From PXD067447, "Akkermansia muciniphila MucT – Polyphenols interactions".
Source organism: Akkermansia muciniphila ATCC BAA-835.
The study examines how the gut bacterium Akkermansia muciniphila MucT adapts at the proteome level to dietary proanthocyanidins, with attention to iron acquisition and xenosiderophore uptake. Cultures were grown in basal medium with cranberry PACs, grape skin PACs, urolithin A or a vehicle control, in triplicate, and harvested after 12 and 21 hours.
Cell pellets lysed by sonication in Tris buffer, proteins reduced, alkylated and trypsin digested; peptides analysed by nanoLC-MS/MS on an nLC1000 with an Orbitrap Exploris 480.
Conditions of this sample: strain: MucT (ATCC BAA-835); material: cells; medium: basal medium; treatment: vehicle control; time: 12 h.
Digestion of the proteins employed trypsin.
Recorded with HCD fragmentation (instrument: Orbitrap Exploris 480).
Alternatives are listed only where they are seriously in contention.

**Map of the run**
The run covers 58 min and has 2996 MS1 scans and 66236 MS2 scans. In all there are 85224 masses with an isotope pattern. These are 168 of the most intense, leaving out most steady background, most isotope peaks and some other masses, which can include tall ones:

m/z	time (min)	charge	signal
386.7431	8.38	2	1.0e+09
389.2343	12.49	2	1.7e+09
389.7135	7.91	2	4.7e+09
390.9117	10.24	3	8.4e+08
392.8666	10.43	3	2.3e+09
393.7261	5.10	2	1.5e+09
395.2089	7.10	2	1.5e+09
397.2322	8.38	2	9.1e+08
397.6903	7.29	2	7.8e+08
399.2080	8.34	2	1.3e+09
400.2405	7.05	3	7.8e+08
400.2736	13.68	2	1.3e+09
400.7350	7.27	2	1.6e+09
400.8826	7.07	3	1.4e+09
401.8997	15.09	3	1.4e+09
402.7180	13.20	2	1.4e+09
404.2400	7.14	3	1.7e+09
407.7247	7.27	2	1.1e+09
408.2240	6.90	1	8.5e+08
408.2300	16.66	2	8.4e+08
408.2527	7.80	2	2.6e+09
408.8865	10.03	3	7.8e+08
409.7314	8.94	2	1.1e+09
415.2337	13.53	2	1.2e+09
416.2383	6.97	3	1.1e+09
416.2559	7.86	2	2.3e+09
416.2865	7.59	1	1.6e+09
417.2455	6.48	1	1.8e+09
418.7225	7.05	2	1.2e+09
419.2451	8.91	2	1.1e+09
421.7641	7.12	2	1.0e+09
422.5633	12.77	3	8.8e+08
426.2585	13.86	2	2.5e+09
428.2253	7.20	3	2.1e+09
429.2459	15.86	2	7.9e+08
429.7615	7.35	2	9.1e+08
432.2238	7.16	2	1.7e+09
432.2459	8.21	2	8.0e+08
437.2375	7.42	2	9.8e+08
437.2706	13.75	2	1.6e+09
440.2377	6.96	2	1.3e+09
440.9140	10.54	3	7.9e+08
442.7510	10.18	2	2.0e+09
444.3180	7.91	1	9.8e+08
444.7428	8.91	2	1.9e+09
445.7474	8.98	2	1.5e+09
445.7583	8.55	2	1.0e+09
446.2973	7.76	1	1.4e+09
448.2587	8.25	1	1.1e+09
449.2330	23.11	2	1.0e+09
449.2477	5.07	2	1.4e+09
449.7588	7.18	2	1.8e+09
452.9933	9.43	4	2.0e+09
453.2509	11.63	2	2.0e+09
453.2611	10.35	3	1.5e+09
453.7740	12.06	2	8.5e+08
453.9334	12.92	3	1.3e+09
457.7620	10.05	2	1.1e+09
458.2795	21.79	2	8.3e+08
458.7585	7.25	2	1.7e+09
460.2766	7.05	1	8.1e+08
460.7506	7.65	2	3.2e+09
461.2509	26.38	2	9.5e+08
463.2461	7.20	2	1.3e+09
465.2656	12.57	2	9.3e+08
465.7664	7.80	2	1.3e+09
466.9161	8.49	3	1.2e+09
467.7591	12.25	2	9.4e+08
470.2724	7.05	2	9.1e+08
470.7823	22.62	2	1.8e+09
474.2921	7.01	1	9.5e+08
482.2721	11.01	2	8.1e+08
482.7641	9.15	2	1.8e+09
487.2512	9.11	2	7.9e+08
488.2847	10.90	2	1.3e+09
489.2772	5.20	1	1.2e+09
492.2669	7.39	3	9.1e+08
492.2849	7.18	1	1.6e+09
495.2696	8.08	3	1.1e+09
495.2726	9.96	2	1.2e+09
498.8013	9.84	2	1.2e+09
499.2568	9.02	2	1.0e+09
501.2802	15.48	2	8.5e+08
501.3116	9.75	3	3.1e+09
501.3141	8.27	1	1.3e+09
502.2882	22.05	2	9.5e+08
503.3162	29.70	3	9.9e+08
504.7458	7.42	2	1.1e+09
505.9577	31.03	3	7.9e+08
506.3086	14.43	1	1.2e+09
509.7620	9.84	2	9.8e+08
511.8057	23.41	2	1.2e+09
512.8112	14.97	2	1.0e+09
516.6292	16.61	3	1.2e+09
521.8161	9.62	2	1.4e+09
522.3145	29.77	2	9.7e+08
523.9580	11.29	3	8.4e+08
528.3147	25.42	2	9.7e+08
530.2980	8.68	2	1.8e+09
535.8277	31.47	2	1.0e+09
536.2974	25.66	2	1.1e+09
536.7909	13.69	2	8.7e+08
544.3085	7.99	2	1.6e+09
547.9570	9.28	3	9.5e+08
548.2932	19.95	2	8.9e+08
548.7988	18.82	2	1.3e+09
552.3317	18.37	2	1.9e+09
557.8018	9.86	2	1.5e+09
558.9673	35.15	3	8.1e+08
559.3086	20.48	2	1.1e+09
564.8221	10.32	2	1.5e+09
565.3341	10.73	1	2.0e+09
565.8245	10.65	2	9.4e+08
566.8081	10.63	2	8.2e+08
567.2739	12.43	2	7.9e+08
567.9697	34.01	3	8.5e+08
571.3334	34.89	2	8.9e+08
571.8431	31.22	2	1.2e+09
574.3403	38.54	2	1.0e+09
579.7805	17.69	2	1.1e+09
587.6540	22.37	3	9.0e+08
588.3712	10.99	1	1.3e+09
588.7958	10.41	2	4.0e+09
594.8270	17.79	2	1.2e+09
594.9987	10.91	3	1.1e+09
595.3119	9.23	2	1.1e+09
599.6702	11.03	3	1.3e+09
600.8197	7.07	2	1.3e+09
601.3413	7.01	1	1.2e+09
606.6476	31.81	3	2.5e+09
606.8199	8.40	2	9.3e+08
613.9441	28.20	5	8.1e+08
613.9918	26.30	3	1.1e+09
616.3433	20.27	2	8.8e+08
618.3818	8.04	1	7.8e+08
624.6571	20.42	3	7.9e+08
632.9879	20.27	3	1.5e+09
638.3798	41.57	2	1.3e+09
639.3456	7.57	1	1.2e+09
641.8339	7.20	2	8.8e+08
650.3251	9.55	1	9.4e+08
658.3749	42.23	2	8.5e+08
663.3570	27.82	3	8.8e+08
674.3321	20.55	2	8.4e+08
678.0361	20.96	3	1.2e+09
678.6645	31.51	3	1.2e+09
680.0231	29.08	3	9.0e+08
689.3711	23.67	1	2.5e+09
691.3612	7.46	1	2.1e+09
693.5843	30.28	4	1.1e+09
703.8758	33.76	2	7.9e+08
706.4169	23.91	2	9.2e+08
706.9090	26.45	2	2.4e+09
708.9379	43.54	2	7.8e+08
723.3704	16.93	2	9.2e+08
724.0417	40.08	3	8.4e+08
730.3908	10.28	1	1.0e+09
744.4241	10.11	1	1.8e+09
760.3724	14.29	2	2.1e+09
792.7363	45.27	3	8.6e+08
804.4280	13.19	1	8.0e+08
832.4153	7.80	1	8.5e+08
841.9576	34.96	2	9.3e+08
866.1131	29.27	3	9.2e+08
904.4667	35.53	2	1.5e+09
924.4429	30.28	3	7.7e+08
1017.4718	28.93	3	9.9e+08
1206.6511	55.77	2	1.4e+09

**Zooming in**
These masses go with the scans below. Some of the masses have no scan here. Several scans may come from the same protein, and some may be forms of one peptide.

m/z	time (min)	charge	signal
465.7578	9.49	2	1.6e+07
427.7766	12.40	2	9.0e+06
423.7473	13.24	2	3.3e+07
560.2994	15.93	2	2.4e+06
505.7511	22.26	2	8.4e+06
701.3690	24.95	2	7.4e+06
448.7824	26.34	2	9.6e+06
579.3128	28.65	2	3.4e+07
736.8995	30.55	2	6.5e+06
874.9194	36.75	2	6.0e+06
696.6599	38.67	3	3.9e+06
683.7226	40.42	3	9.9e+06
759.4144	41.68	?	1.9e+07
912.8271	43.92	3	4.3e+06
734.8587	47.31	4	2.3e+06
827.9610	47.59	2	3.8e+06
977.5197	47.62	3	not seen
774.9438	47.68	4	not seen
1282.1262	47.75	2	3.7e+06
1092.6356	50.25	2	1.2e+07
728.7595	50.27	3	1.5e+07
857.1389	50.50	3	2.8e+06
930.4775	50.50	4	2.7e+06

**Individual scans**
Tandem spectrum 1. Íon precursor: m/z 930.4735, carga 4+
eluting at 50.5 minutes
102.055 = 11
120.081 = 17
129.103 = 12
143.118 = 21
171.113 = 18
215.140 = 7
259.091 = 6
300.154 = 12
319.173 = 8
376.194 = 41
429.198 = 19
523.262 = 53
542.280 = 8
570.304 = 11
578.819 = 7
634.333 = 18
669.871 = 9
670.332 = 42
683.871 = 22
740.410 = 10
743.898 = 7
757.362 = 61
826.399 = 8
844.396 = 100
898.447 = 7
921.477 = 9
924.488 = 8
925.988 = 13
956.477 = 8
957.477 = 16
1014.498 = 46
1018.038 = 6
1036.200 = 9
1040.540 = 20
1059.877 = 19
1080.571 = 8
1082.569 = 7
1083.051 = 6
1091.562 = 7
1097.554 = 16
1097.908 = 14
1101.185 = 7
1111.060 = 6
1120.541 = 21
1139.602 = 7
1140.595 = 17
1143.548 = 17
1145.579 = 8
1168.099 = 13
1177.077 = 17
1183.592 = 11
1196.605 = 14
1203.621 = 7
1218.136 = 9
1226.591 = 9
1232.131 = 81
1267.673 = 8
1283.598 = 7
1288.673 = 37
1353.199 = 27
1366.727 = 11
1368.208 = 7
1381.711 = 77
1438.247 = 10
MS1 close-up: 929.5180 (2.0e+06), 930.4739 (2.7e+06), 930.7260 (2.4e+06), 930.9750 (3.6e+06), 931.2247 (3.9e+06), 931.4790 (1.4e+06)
Peak identities:
mz,ion
319.173,y3 +SGR
376.194,y4 +G
523.262,y5 +F
670.332,y6 +F
757.362,y7 +S
844.396,y8 +S
957.477,y9 +L
1014.498,y10 +G
1143.548,y11 +E
898.447,y18²⁺
1120.541,y22²⁺
1177.077,y23²⁺ +I
1226.591,y24²⁺ +V
1036.200,y29³⁺
1059.877,y30³⁺ +A
1097.554,y31³⁺ +I
1140.595,y32³⁺ +E
1183.592,y33³⁺ +E
171.113,b2 +GL
300.154,b3 +E
429.198,b4 +E
542.280,b5 +I
1139.602,b10
570.304,b10²⁺
1267.673,b11 +Q
634.333,b11²⁺
1366.727,b12 +V
683.871,b12²⁺
740.410,b13²⁺ +I
1040.540,b18²⁺
1168.099,b21²⁺ +PSA
1196.605,b22²⁺ +G
1232.131,b23²⁺ +A
1288.673,b24²⁺ +L
1353.199,b25²⁺ +E
1381.711,b26²⁺ +G
921.477,b26³⁺
1438.247,b27²⁺ +L
826.399,y8-H2O
1080.571,b19-NH3²⁺
143.118,a2
925.988,parent-H2O⁴⁺
259.091,internal EE
102.055,immonium E
120.081,immonium F
Plausible peptides:
1. GLEEIAELQRQVIAEEDRPSAGALEGLSSFFGSGR	99%
Source protein: Ribonuclease PH (rph, B2UNC2)

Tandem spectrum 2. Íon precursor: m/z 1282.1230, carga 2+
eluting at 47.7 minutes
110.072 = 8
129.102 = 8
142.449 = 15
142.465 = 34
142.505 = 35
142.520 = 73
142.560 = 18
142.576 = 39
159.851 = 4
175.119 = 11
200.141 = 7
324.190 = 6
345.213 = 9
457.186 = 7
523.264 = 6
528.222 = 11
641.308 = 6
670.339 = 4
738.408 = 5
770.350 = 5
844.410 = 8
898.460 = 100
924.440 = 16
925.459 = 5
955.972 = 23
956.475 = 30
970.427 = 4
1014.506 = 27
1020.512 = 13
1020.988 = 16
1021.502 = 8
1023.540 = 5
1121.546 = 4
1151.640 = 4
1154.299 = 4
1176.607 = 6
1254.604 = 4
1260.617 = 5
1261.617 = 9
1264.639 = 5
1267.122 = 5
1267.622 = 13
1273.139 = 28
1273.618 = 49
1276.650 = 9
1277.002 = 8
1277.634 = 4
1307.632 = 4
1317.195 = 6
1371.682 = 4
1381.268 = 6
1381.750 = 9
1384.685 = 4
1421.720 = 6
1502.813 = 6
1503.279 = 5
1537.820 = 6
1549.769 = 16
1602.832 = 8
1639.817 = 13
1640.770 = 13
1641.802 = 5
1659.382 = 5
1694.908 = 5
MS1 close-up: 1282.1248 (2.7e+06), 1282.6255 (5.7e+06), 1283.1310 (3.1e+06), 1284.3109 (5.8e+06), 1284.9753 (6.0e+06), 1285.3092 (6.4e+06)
Compared with scan 1, the neutral mass is about 1155.63 Da lighter. Recurring here: that scan's y5, y6, y8, y10 and y18²⁺.
Peak identities:
mz,ion
175.119,y1 +R
523.264,y5
670.339,y6 +F
844.410,y8 +SS
1014.506,y10 +GL
1384.685,y14
1639.817,y17 +PSA
898.460,y18²⁺ +R
955.972,y19²⁺ +D
1020.512,y20²⁺ +E
324.190,b3 +[-17.0265]-QVI
924.440,b8
1021.502,b9 +P
1307.632,b13
1549.769,b15 +LE
1020.988,b20²⁺
1273.139,parent-H2O²⁺
1273.618,parent-NH3²⁺
956.475,y19²⁺+i
Plausible peptides:
1. [-17.0265]-QVIAEEDRPSAGALEGLSSFFGSGR	99%
Source protein: Ribonuclease PH (rph, B2UNC2)

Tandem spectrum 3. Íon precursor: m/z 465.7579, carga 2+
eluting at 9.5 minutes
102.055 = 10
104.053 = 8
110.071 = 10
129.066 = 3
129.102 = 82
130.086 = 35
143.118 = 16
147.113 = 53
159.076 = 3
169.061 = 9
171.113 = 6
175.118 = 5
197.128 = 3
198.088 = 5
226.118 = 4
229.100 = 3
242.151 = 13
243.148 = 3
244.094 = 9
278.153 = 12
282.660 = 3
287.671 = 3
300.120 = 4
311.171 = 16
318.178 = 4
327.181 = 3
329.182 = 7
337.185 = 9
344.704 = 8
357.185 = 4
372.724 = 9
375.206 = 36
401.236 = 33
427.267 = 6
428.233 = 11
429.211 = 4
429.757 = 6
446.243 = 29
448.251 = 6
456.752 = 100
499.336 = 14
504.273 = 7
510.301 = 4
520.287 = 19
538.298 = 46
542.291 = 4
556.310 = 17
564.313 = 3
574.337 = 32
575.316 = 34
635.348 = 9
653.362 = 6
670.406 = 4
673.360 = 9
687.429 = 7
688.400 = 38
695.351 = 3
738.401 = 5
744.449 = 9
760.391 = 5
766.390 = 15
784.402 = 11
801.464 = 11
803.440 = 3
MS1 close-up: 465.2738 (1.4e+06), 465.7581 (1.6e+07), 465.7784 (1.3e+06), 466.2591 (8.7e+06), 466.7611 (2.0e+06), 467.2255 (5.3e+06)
Peak identities:
mz,ion
147.113,y1 +K
278.153,y2 +M
375.206,y3 +P
446.243,y4 +A
574.337,y5 +K
287.671,y5²⁺
687.429,y6 +I
744.449,y7 +G
372.724,y7²⁺
801.464,y8 +G
401.236,y8²⁺
244.094,b3 +EGG
556.310,b6 +IKA
653.362,b7 +P
327.181,b7²⁺
784.402,b8 +M
129.102,y1-H2O
130.086,y1-NH3
428.233,y4-H2O
169.061,b2-H2O
538.298,b6-H2O
635.348,b7-H2O
318.178,b7-H2O²⁺
766.390,b8-H2O
102.055,a1
159.076,a2
456.752,parent-H2O²⁺
143.118,internal GI-CO
171.113,internal GI
229.100,internal PM
104.053,immonium M
Plausible peptides:
1. EGGIKAPMK	99%
Source protein: Lipid A biosynthesis acyltransferase (Amuc_1541, B2ULH5)

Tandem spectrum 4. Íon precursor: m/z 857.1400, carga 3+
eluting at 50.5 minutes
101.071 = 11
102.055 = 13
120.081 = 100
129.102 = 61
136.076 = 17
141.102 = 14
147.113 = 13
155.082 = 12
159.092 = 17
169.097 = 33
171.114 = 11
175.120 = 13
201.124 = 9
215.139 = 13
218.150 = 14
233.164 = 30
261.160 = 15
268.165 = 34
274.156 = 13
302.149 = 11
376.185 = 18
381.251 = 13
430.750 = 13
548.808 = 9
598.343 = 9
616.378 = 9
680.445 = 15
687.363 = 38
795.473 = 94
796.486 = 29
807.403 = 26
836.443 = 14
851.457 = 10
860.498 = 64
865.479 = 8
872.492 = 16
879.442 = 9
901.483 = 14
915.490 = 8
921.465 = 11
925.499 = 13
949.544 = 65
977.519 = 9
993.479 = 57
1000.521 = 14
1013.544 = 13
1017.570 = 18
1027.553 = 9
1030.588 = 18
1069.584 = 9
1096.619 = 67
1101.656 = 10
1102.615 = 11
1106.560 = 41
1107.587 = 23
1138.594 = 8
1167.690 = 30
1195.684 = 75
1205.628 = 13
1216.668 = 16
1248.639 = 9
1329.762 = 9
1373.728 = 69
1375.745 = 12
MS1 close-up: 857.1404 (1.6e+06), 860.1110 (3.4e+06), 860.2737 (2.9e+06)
Peak identities: nothing assigned
Plausible peptides: unassigned

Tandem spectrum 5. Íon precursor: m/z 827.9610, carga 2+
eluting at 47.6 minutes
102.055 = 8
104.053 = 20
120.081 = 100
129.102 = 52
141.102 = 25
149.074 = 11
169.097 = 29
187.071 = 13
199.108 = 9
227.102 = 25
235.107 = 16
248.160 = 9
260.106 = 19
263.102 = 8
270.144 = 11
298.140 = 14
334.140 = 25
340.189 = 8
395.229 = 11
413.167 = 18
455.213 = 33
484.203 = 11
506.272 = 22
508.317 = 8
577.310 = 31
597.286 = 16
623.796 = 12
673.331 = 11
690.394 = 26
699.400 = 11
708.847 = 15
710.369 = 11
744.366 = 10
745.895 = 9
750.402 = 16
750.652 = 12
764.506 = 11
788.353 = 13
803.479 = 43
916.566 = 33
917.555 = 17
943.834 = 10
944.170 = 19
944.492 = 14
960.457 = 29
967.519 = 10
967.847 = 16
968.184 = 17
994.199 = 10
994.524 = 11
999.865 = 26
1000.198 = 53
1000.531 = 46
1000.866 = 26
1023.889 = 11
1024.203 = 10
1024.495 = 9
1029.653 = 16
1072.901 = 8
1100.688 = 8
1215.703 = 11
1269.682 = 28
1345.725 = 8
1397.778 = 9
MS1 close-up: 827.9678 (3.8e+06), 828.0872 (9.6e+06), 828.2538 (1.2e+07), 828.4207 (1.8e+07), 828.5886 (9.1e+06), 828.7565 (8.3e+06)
Peak identities:
mz,ion
506.272,y4
577.310,y5 +A
690.394,y6 +I
803.479,y7 +L
916.566,y8 +I
1029.653,y9 +L
1100.688,y10 +A
1215.703,y11 +D
1397.778,y13-H2O
699.400,y13-H2O²⁺
298.140,internal PAE
413.167,internal PAED
484.203,internal PAEDA
597.286,internal PAEDAL
102.055,immonium E
120.081,immonium F
Plausible peptides:
1. AAPAEDALILIAPFSR	99%
Source protein: Lipid A biosynthesis acyltransferase (Amuc_1541, B2ULH5)

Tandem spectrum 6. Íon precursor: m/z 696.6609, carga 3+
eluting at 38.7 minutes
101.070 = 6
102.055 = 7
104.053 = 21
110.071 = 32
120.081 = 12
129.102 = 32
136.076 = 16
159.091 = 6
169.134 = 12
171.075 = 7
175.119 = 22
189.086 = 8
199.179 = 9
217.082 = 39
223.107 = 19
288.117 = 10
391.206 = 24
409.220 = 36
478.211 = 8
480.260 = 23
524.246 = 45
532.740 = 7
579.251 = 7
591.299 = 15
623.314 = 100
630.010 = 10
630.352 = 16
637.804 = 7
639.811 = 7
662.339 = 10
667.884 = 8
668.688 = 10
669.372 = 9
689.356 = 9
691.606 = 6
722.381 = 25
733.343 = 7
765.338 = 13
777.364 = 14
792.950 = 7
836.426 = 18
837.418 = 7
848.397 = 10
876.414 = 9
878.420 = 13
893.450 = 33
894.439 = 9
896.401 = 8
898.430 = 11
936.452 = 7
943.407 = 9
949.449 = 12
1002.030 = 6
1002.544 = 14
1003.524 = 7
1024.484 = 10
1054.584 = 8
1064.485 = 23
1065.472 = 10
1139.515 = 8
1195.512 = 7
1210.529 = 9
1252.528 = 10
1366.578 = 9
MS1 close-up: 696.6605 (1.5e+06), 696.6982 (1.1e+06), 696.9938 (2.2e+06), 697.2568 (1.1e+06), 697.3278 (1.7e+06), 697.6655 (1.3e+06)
Peak identities:
mz,ion
175.119,y1 +R
409.220,y3 +FS
524.246,y4 +D
623.314,y5 +V
722.381,y6 +V
836.426,y7 +N
893.450,y8 +G
1024.484,y9 +M
1139.515,y10 +D
1210.529,y11 +A
936.452,y17²⁺
217.082,b2 +TD
288.117,b3 +A
579.251,b6 +PGH
765.338,b7 +W
878.420,b8 +I
949.449,b9 +A
1064.485,b10 +D
532.740,b10²⁺
1195.512,b11 +M
1252.528,b12 +G
1366.578,b13 +N
733.343,b14²⁺ +V
391.206,y3-H2O
876.414,y8-NH3
189.086,a2
591.299,internal PGHWI
662.339,internal PGHWIA
104.053,immonium M
110.071,immonium H
120.081,immonium F
159.091,immonium W
Plausible peptides:
1. TDAPGHWIADMGNVVDFSR	99%
Source protein: Lipid A biosynthesis acyltransferase (Amuc_1541, B2ULH5)

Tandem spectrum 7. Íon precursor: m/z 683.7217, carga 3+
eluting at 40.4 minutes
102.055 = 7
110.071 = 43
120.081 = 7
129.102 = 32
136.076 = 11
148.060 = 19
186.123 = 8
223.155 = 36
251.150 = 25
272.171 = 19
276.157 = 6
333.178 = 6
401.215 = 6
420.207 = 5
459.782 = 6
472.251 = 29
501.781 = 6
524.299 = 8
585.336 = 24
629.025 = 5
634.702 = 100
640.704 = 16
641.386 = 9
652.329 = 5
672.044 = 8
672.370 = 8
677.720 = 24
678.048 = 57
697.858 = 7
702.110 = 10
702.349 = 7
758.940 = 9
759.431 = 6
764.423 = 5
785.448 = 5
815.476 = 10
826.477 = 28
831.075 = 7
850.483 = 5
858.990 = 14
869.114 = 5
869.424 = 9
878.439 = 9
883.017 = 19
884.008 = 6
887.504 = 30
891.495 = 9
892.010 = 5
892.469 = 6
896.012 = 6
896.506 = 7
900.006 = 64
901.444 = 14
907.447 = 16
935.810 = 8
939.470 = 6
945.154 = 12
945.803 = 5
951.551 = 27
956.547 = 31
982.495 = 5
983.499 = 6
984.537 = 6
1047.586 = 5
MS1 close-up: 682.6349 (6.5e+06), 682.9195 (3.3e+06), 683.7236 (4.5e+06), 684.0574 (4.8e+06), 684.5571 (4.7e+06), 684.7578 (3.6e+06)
Peak identities:
mz,ion
148.060,y1 +E
276.157,y2 +K
333.178,y3 +G
420.207,y4 +S
501.781,y9²⁺
672.370,y12²⁺ +VLE
900.006,y16²⁺
956.547,y17²⁺ +I
251.150,b2 +HI
459.782,b8²⁺
1047.586,b9 +E
524.299,b9²⁺
758.940,b13²⁺
815.476,b14²⁺ +I
858.990,b15²⁺ +S
887.504,b16²⁺ +G
951.551,b17²⁺ +K
401.215,y7-NH3²⁺
984.537,y9-H2O
891.495,y16-NH3²⁺
850.483,b15-NH3²⁺
223.155,a2
677.720,parent-H2O³⁺
678.048,parent-NH3³⁺
186.123,internal GK
102.055,immonium E
110.071,immonium H
Plausible peptides:
1. HIAVREVLEALREISGKE	99%
Source protein: Lipid A biosynthesis acyltransferase (Amuc_1541, B2ULH5)

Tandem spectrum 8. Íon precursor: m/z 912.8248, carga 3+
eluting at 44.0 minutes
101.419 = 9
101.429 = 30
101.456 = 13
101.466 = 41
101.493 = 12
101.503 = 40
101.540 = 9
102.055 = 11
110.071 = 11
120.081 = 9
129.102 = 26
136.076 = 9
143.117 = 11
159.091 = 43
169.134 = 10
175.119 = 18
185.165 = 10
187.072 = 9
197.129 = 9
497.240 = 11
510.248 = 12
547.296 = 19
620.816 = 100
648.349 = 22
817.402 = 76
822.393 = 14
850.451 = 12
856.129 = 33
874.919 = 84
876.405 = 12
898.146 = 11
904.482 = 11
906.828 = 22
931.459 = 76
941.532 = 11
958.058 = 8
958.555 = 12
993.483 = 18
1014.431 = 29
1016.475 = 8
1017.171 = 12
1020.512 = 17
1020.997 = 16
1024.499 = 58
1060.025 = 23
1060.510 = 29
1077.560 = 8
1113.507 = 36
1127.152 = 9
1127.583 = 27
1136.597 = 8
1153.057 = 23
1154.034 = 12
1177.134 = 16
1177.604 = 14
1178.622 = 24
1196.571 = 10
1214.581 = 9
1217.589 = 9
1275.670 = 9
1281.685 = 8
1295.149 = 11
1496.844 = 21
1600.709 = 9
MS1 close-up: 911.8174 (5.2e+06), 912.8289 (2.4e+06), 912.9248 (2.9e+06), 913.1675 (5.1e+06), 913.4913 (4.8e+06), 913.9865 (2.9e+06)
Peak identities:
mz,ion
175.119,y1 +R
822.393,y7
620.816,y10²⁺ +VYR
856.129,y22³⁺
1496.844,b14
1281.685,b23²⁺
1020.512,y17-NH3²⁺
1127.583,y19-NH3²⁺
143.117,a2
906.828,parent-H2O³⁺
120.081,immonium F
136.076,immonium Y
Plausible peptides:
1. GLPVVTLFSTRLPDVYRPMGTFNR	60%
Source protein: Lipid A biosynthesis acyltransferase (Amuc_1541, B2ULH5), if the peptide is right
Probable co-eluting peptide: VLCGHPDYEVTEGEAWLDGQNLLDMSIDERSR, 4+, precursor 912.68. Ions: b5 510.248, y4 547.296, y8 993.483, b9 1014.431, b10 1113.507

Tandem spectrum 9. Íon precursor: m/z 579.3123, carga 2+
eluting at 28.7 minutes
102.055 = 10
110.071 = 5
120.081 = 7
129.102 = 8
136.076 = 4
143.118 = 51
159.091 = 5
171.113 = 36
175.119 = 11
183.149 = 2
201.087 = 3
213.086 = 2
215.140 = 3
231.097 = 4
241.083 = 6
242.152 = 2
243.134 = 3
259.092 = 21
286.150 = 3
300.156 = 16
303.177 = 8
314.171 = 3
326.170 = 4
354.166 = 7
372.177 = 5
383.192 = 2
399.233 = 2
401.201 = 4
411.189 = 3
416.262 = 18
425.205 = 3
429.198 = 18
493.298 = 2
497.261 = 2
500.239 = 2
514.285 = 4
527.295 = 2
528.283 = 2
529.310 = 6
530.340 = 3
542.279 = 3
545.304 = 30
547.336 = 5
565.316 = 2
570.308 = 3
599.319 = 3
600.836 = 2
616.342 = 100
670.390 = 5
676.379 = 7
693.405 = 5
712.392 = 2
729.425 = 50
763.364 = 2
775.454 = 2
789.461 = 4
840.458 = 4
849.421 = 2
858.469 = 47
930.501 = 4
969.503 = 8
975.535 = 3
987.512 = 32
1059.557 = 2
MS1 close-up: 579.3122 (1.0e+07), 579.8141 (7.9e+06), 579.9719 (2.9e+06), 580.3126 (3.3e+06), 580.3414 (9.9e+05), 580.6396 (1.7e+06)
Compared with scan 1, this peptide measures about 2561.25 Da lighter. The peaks in common include that scan's b2, b3, b4 and b5.
Peak identities:
mz,ion
175.119,y1 +R
303.177,y2 +Q
416.262,y3 +L
545.304,y4 +E
616.342,y5 +A
729.425,y6 +I
858.469,y7 +E
987.512,y8 +E
171.113,b2 +GL
300.156,b3 +E
429.198,b4 +E
542.279,b5 +I
286.150,y2-NH3
399.233,y3-NH3
527.295,y4-H2O
528.283,y4-NH3
599.319,y5-NH3
712.392,y6-NH3
840.458,y7-H2O
969.503,y8-H2O
411.189,b4-H2O
143.118,a2
401.201,a4
514.285,a5
570.308,parent-H2O²⁺
201.087,internal AE
215.140,internal LE-CO
231.097,internal EE-CO
241.083,internal EE-H2O
242.152,internal LQ
243.134,internal LE
259.092,internal EE
314.171,internal EIA
354.166,internal LEE-H2O
372.177,internal LEE
102.055,immonium E
Plausible peptides:
1. GLEEIAELQR	99%
Source protein: Ribonuclease PH (rph, B2UNC2)

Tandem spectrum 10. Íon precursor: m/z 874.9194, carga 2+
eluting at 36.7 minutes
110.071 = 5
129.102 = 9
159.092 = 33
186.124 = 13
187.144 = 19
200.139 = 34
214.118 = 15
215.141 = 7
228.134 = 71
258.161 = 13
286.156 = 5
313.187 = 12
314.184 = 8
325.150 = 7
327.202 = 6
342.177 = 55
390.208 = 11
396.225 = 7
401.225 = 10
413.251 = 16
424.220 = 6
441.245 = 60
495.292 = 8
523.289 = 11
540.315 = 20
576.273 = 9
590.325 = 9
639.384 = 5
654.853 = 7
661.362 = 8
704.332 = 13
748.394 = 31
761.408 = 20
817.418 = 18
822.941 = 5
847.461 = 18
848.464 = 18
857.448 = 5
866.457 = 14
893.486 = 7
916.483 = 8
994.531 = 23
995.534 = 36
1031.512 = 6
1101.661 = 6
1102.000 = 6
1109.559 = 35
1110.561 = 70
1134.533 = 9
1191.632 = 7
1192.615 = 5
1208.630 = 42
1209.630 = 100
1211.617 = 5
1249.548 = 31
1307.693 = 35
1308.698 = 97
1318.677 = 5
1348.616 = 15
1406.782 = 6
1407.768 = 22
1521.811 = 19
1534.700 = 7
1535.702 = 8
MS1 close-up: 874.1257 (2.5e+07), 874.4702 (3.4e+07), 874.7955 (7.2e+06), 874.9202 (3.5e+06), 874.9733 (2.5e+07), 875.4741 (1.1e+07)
Peak identities:
mz,ion
390.208,y4
576.273,y6 +AD
704.332,y7 +Q
817.418,y8 +L
916.483,y9 +V
1031.512,y10 +D
1134.533,y11 +C
1249.548,y12 +D
1348.616,y13 +V
1534.700,y14 +W
215.141,b2 +TI
187.144,a2
159.092,immonium W
1535.702,y14+i
Plausible peptides:
1. TIWVDCDVLQADGGTR	99%
Source protein: Ribonuclease PH (rph, B2UNC2)
Probable co-eluting peptide: NLNVVVDFVSASAREK, 2+, precursor 874.46. Ions: b2 228.134, b3 342.177, b4 441.245, b5 540.315, y5 590.325, b6 639.384, y6 661.362, y7 748.394, y8 847.461, y9 994.531, y10 1109.559, y11 1208.630, y12 1307.693

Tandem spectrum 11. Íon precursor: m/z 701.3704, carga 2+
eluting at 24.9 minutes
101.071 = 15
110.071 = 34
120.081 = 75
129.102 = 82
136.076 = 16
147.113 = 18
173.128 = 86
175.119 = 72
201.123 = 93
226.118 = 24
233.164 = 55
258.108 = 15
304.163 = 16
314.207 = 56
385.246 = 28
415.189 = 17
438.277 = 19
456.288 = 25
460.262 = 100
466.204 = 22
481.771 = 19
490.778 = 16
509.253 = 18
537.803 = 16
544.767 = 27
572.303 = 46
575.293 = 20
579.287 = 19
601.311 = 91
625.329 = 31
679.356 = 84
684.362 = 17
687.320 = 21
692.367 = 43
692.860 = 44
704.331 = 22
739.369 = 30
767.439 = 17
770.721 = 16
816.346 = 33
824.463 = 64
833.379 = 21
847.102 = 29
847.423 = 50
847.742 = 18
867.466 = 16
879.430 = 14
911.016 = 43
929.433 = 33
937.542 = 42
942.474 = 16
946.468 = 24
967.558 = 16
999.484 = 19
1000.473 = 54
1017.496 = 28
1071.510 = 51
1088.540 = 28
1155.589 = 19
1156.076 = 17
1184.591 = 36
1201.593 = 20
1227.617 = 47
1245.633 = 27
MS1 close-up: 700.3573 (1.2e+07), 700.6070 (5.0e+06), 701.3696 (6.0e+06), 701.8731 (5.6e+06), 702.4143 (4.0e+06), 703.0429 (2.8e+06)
Peak identities:
mz,ion
175.119,y1 +R
304.163,y2 +E
460.262,y3 +R
575.293,y4 +D
704.331,y5 +E
833.379,y6 +E
946.468,y7 +L
1017.496,y8 +A
509.253,y8²⁺
1088.540,y9 +A
544.767,y9²⁺
601.311,y10²⁺ +L
201.123,b2 +TV
314.207,b3 +L
385.246,b4 +A
456.288,b5 +A
942.474,b9
1227.617,b11 +RE
816.346,y6-NH3
929.433,y7-NH3
999.484,y8-H2O
1000.473,y8-NH3
1071.510,y9-NH3
1184.591,y10-NH3
438.277,b5-H2O
173.128,a2
692.367,parent-H2O²⁺
692.860,parent-NH3²⁺
Plausible peptides:
1. TVLAALEEDRER	99%
Source protein: Lipid A biosynthesis acyltransferase (Amuc_1541, B2ULH5)

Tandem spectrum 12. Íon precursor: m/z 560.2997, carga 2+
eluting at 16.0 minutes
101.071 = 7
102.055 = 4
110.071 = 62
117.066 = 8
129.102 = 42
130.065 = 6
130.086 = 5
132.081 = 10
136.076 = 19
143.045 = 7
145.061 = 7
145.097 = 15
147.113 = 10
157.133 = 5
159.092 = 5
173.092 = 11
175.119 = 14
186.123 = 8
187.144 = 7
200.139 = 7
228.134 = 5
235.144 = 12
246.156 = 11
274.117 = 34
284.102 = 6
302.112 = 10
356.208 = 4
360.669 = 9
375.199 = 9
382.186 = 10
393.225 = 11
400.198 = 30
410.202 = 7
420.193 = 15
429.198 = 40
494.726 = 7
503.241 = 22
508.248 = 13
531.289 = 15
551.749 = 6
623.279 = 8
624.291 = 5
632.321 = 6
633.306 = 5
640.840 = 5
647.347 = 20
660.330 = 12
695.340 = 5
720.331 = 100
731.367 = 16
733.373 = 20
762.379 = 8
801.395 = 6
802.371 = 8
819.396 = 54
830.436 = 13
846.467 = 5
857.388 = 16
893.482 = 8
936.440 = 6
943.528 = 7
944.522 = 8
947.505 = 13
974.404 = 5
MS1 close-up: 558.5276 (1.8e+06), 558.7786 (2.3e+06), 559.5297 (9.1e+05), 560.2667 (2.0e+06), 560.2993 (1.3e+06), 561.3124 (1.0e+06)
Peak identities:
mz,ion
147.113,y1 +K
632.321,y5
733.373,y6 +T
947.505,y8 +TL
173.092,b2 +TA
129.102,y1-H2O
130.086,y1-NH3
145.097,a2
101.071,immonium Q
102.055,immonium E
Plausible peptides:
1. TATLTDEQLK	90%
Source protein: Lipid A biosynthesis acyltransferase (Amuc_1541, B2ULH5)
Probable co-eluting peptide: GSGDRYGQNSSGKLVAEGVEAR, 4+, precursor 560.03. Ions: b2 145.061, y1 175.119, y2 246.156, y3 375.199, y5 531.289, y6 660.330, y7 731.367, y8 830.436

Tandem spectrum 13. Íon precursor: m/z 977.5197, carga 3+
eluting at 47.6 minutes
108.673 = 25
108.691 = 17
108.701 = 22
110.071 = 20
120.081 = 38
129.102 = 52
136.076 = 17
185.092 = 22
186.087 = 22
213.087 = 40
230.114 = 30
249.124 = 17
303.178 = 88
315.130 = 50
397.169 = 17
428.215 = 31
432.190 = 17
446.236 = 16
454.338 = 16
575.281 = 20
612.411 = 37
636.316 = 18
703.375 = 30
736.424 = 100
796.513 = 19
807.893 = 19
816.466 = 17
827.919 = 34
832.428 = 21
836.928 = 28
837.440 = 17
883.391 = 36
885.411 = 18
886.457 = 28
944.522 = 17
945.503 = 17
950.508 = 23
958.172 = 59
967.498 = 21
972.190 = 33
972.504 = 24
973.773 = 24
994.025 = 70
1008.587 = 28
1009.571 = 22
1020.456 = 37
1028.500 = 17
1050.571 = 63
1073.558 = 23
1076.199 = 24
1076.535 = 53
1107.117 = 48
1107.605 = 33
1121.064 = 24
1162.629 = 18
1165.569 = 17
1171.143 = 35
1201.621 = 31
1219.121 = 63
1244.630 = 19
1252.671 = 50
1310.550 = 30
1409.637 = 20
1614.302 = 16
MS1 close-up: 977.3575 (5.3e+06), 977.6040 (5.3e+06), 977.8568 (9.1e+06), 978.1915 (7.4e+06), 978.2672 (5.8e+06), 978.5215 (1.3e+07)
Peak identities: nothing assigned
Plausible peptides: unknown

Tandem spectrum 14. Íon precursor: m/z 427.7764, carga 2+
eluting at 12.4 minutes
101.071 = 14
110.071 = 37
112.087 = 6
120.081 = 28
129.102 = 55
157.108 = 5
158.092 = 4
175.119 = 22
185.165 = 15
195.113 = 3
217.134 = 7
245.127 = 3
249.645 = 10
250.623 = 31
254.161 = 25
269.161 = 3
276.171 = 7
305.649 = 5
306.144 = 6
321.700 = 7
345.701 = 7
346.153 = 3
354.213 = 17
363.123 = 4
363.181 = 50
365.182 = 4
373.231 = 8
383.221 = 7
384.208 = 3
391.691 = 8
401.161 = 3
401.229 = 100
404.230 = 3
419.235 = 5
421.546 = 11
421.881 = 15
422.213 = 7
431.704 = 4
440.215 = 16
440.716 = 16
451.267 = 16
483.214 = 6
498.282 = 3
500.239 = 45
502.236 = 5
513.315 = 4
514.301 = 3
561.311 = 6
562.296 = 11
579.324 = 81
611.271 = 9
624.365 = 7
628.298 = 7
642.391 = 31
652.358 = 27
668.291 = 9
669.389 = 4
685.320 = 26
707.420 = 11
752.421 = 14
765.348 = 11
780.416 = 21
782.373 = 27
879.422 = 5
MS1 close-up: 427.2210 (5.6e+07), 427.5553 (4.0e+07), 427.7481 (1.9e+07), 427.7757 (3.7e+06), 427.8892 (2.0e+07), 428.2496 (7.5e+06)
Peak identities: nothing assigned
Plausible peptides: no confident match
A peptide near this m/z would explain some peaks: RPFPPGQHGMR, 3+, precursor 427.22. Ions: y1 175.119, b2 254.161, y3 363.181, b3 401.229, b4 498.282, y4 500.239, y5 628.298, b6 652.358, y6 685.320, b7 780.416, y7 782.373, y8 879.422

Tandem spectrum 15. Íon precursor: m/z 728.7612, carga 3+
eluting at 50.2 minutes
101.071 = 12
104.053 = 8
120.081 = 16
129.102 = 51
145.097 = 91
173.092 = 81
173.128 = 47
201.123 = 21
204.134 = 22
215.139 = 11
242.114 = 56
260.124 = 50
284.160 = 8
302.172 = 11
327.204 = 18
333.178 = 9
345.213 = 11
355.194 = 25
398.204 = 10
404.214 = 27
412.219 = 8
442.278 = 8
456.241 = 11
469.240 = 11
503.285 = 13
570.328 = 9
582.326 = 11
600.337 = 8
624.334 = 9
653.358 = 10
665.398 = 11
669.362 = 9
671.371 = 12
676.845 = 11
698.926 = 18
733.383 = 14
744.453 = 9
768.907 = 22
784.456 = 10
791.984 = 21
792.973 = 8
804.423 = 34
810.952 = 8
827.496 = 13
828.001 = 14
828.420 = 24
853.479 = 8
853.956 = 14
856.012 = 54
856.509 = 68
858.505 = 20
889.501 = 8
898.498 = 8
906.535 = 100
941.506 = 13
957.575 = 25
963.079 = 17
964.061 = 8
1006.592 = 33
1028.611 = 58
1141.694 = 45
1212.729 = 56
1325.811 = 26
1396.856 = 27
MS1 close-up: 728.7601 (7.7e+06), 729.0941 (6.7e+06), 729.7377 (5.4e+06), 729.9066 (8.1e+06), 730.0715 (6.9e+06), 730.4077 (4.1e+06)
Peak identities:
mz,ion
204.134,y2 +GK
333.178,y3 +E
404.214,y4 +A
503.285,y5 +V
744.453,y7 +KL
858.505,y8 +N
957.575,y9 +V
1028.611,y10 +A
1141.694,y11 +I
1212.729,y12 +A
1325.811,y13 +L
1396.856,y14 +A
698.926,y14²⁺
791.984,y16²⁺ +SV
827.496,y17²⁺ +A
856.012,y18²⁺ +G
906.535,y19²⁺ +T
963.079,y20²⁺ +I
1006.592,y21²⁺ +S
173.092,b2 +TA
260.124,b3 +S
129.102,y1-H2O
242.114,b3-H2O
355.194,b4-H2O
456.241,b5-H2O
145.097,a2
173.128,internal SI-CO
201.123,internal SI
215.139,internal IT
284.160,internal SIT-H2O
302.172,internal SIT
828.001,y17²⁺+i
856.509,y18²⁺+i
Plausible peptides:
1. TASITGASVALAIAVNKLVAEGK	99%
Source protein: Ribonuclease PH (rph, B2UNC2)

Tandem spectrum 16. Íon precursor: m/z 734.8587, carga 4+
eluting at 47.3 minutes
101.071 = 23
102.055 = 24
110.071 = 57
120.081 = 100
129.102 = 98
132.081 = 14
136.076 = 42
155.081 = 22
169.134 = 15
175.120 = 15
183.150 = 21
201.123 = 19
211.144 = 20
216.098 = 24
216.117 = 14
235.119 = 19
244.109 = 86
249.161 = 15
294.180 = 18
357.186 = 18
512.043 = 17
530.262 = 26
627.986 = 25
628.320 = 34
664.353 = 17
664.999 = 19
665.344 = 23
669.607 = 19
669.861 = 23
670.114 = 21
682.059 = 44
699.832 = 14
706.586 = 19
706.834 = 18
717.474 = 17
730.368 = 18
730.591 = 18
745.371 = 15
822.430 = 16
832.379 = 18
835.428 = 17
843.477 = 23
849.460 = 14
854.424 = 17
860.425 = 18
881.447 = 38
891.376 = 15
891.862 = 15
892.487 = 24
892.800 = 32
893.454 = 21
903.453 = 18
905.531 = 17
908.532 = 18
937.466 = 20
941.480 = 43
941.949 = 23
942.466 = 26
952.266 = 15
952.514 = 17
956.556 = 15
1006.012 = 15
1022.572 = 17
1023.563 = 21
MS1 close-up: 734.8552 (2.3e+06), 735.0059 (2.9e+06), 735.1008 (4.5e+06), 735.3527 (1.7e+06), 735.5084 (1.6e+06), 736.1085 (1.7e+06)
Peak identities: nothing assigned
Plausible peptides: unidentified

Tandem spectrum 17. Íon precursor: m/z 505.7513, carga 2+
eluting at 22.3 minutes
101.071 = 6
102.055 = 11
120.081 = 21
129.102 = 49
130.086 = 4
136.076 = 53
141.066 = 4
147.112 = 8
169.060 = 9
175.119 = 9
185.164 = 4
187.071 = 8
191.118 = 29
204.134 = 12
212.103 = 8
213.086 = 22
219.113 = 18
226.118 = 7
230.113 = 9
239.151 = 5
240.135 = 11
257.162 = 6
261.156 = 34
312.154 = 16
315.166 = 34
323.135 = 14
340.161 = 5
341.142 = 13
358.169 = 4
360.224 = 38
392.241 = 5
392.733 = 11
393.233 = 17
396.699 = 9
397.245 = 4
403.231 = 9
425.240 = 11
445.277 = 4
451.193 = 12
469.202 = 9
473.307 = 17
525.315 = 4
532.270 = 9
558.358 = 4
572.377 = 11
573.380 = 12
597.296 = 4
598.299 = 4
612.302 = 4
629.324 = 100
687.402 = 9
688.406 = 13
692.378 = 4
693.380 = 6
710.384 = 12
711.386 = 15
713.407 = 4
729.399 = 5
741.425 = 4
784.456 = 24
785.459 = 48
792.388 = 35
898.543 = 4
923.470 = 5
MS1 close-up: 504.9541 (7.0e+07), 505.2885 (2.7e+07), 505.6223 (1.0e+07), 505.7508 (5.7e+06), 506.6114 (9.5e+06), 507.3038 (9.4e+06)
Peak identities:
mz,ion
175.119,y1 +R
403.231,y3 +VE
532.270,y4 +E
629.324,y5 +P
315.166,y5²⁺
792.388,y6 +Y
396.699,y6²⁺
219.113,b2 +AF
612.302,y5-NH3
191.118,a2
102.055,immonium E
120.081,immonium F
136.076,immonium Y
Plausible peptides:
1. AFYPEVER	99%
Source protein: Lipid A biosynthesis acyltransferase (Amuc_1541, B2ULH5)
Probable co-eluting peptide: EGATQKIPDVIVGGK, 3+, precursor 504.62. Ions: y1 147.112, b2 187.071, y2 204.134, y3 261.156, y4 360.224, y5 473.307, y6 572.377, y7 687.402, y8 784.456

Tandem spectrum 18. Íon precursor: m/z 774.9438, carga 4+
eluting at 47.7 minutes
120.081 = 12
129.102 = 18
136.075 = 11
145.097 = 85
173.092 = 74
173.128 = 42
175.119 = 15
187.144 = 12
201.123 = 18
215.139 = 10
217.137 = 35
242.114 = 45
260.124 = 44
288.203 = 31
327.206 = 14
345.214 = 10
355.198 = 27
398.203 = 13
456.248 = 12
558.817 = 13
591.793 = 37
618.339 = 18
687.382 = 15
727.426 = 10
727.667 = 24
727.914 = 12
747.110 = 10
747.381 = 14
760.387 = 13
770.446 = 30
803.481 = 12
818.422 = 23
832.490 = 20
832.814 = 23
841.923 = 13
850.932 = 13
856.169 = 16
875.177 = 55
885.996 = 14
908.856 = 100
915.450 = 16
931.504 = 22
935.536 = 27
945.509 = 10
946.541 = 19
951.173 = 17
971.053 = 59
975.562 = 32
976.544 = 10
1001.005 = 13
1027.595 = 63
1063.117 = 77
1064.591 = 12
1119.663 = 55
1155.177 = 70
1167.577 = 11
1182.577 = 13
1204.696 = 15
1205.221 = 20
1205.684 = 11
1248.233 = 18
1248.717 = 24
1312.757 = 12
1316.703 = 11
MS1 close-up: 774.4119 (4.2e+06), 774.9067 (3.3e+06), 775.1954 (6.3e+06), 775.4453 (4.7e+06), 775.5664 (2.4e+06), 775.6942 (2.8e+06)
Relative to scan 15, this peptide measures about 912.48 Da heavier. Shared peaks include that scan's b2 and b3. Shifted by that mass, divided by the ion's charge: scan 15's y4 to 1316.703 (y12 here), y14²⁺ to 1155.177 (y22²⁺ here), y16²⁺ to 1248.233 (y24²⁺ here).
Peak identities:
mz,ion
175.119,y1 +R
618.339,y5
747.381,y6 +E
818.422,y7 +A
931.504,y8 +L
558.817,y10²⁺ +GK
1316.703,y12 +AE
885.996,y16²⁺
935.536,y17²⁺ +V
971.053,y18²⁺ +A
1027.595,y19²⁺ +I
1063.117,y20²⁺ +A
1119.663,y21²⁺ +L
1155.177,y22²⁺ +A
770.446,y22³⁺
1204.696,y23²⁺ +V
803.481,y23³⁺
1248.233,y24²⁺ +S
832.490,y24³⁺
875.177,y26³⁺ +GA
908.856,y27³⁺ +T
946.541,y28³⁺ +I
975.562,y29³⁺ +S
173.092,b2 +TA
260.124,b3 +S
856.169,b27³⁺
242.114,b3-H2O
355.198,b4-H2O
456.248,b5-H2O
145.097,a2
173.128,internal SI-CO
187.144,internal IT-CO
201.123,internal SI
215.139,internal IT
Plausible peptides:
1. TASITGASVALAIAVNKLVAEGKLAESPMKR	99%
Source protein: Ribonuclease PH (rph, B2UNC2)

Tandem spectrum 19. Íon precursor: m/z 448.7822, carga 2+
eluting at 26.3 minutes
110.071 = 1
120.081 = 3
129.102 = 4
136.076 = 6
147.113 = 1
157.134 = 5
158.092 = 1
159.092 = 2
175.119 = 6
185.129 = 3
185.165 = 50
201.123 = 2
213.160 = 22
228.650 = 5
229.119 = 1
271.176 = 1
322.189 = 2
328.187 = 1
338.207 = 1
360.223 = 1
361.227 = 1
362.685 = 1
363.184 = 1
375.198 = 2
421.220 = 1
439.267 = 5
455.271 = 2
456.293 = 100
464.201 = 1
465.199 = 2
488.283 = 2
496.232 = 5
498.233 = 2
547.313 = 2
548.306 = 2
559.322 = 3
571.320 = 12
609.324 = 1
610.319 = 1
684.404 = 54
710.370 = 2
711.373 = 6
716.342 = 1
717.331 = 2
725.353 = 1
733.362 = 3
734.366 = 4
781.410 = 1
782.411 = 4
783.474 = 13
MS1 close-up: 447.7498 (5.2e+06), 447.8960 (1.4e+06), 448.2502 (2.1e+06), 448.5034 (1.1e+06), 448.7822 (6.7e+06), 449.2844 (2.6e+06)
Peak identities:
mz,ion
175.119,y1 +R
456.293,y4 +PAL
228.650,y4²⁺
571.320,y5 +D
684.404,y6 +L
783.474,y7 +V
213.160,b2 +IV
158.092,y1-NH3
271.176,y2-NH3
439.267,y4-NH3
185.165,a2
157.134,internal AL-CO
185.129,internal AL
201.123,internal LD-CO
229.119,internal LD
328.187,internal VLD
Plausible peptides:
1. IVLDPALR	99%
Source protein: Lipid A biosynthesis acyltransferase (Amuc_1541, B2ULH5)

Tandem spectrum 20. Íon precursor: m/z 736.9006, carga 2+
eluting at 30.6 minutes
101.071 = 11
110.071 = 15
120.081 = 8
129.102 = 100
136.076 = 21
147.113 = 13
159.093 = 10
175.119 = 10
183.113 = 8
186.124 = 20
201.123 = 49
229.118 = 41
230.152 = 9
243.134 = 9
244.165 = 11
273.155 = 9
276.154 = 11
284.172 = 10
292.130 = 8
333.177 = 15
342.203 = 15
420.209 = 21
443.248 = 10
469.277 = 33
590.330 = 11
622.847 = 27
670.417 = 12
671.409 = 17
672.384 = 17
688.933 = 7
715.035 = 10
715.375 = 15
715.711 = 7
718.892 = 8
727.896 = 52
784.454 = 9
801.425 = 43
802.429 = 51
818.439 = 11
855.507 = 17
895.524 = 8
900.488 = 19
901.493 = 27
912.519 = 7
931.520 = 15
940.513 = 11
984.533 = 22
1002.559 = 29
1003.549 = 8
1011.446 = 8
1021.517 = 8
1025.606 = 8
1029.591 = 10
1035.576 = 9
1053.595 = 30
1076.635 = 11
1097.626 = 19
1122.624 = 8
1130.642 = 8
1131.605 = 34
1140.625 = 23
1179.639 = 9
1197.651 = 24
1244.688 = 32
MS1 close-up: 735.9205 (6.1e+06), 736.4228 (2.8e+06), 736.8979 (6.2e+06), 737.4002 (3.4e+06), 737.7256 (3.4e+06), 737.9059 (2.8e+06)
Against scan 7, this peptide measures about 576.36 Da lighter. Shared peaks include scan 7's y2, y3, y4 and y12²⁺.
Peak identities:
mz,ion
276.154,y2 +KE
333.177,y3 +G
420.209,y4 +S
818.439,y7 +REI
931.520,y8 +L
1002.559,y9 +A
1131.605,y10 +E
1244.688,y11 +L
622.847,y11²⁺
672.384,y12²⁺ +V
229.118,b2 +EV
342.203,b3 +L
940.513,b8
1053.595,b9 +I
1140.625,b10 +S
1197.651,b11 +G
1035.576,b9-H2O
1122.624,b10-H2O
1179.639,b11-H2O
201.123,a2
912.519,a8
1025.606,a9
727.896,parent-H2O²⁺
186.124,internal GK
243.134,internal LE
273.155,internal SGK
Plausible peptides:
1. EVLEALREISGKE	99%
Source protein: Lipid A biosynthesis acyltransferase (Amuc_1541, B2ULH5)

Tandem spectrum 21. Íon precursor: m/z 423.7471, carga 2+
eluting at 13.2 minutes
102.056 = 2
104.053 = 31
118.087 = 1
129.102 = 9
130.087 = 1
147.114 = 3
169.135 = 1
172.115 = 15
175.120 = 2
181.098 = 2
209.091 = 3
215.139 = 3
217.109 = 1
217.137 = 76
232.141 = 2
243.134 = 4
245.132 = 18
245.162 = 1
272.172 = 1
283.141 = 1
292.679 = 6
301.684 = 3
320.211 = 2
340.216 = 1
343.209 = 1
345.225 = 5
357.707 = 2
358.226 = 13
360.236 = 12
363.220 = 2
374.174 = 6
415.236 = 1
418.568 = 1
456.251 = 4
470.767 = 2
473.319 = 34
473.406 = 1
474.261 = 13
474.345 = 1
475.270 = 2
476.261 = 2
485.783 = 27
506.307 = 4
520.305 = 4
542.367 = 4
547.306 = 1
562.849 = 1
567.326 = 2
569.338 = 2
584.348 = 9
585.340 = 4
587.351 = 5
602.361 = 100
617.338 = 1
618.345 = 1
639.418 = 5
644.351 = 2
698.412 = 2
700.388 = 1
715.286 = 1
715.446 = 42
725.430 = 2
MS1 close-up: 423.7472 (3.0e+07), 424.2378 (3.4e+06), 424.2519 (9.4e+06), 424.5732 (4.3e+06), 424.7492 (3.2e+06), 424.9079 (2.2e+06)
Peak identities:
mz,ion
147.114,y1 +K
360.236,y3 +GR
473.319,y4 +L
602.361,y5 +E
301.684,y5²⁺
715.446,y6 +L
358.226,y6²⁺
245.132,b2 +ML
374.174,b3 +E
129.102,y1-H2O
130.087,y1-NH3
343.209,y3-NH3
584.348,y5-H2O
585.340,y5-NH3
292.679,y5-H2O²⁺
217.137,a2
415.236,parent-NH3²⁺
215.139,internal LE-CO
243.134,internal LE
102.056,immonium E
104.053,immonium M
Plausible peptides:
1. MLELGRK	99%
Source protein: Ribonuclease PH (rph, B2UNC2)

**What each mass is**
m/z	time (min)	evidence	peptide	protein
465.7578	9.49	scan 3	EGGIKAPMK	Lipid A biosynthesis acyltransferase (B2ULH5)
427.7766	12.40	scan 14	no label	-
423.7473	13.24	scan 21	MLELGRK	rph
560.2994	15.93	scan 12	TATLTDEQLK	Lipid A biosynthesis acyltransferase (B2ULH5)
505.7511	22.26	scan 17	AFYPEVER	Lipid A biosynthesis acyltransferase (B2ULH5)
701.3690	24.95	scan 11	TVLAALEEDRER	Lipid A biosynthesis acyltransferase (B2ULH5)
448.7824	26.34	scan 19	IVLDPALR	Lipid A biosynthesis acyltransferase (B2ULH5)
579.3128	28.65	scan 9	GLEEIAELQR	rph
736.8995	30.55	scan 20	EVLEALREISGKE	Lipid A biosynthesis acyltransferase (B2ULH5)
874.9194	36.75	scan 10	TIWVDCDVLQADGGTR	rph
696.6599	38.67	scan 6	TDAPGHWIADMGNVVDFSR	Lipid A biosynthesis acyltransferase (B2ULH5)
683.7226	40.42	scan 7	HIAVREVLEALREISGKE	Lipid A biosynthesis acyltransferase (B2ULH5)
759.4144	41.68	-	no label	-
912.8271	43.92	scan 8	GLPVVTLFSTRLPDVYRPMGTFNR (uncertain)	Lipid A biosynthesis acyltransferase (B2ULH5), if the peptide is right
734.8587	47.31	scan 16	no label	-
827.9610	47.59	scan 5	AAPAEDALILIAPFSR	Lipid A biosynthesis acyltransferase (B2ULH5)
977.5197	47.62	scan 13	no label	-
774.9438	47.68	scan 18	TASITGASVALAIAVNKLVAEGKLAESPMKR	rph
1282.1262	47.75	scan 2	[-17.0265]-QVIAEEDRPSAGALEGLSSFFGSGR	rph
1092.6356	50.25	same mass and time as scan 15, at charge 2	TASITGASVALAIAVNKLVAEGK	rph
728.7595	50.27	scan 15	TASITGASVALAIAVNKLVAEGK	rph
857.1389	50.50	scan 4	no label	-
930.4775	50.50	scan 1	GLEEIAELQRQVIAEEDRPSAGALEGLSSFFGSGR	rph

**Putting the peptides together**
- Scans 1, 2, 9, 10, 15, 18 and 21: 7 peptides of Ribonuclease PH (rph, B2UNC2). These scans cover residues 123-169 and 229-270 of its 270 residues.
- Scans 3, 5, 6, 7, 11, 12, 17, 19 and 20: 9 peptides of Lipid A biosynthesis acyltransferase (Amuc_1541, B2ULH5). These scans cover residues 47-54, 79-88, 127-134, 166-174, 227-245, 460-475, 498-509 and 602-619 of its 619 residues. Scan 8 may belong here too.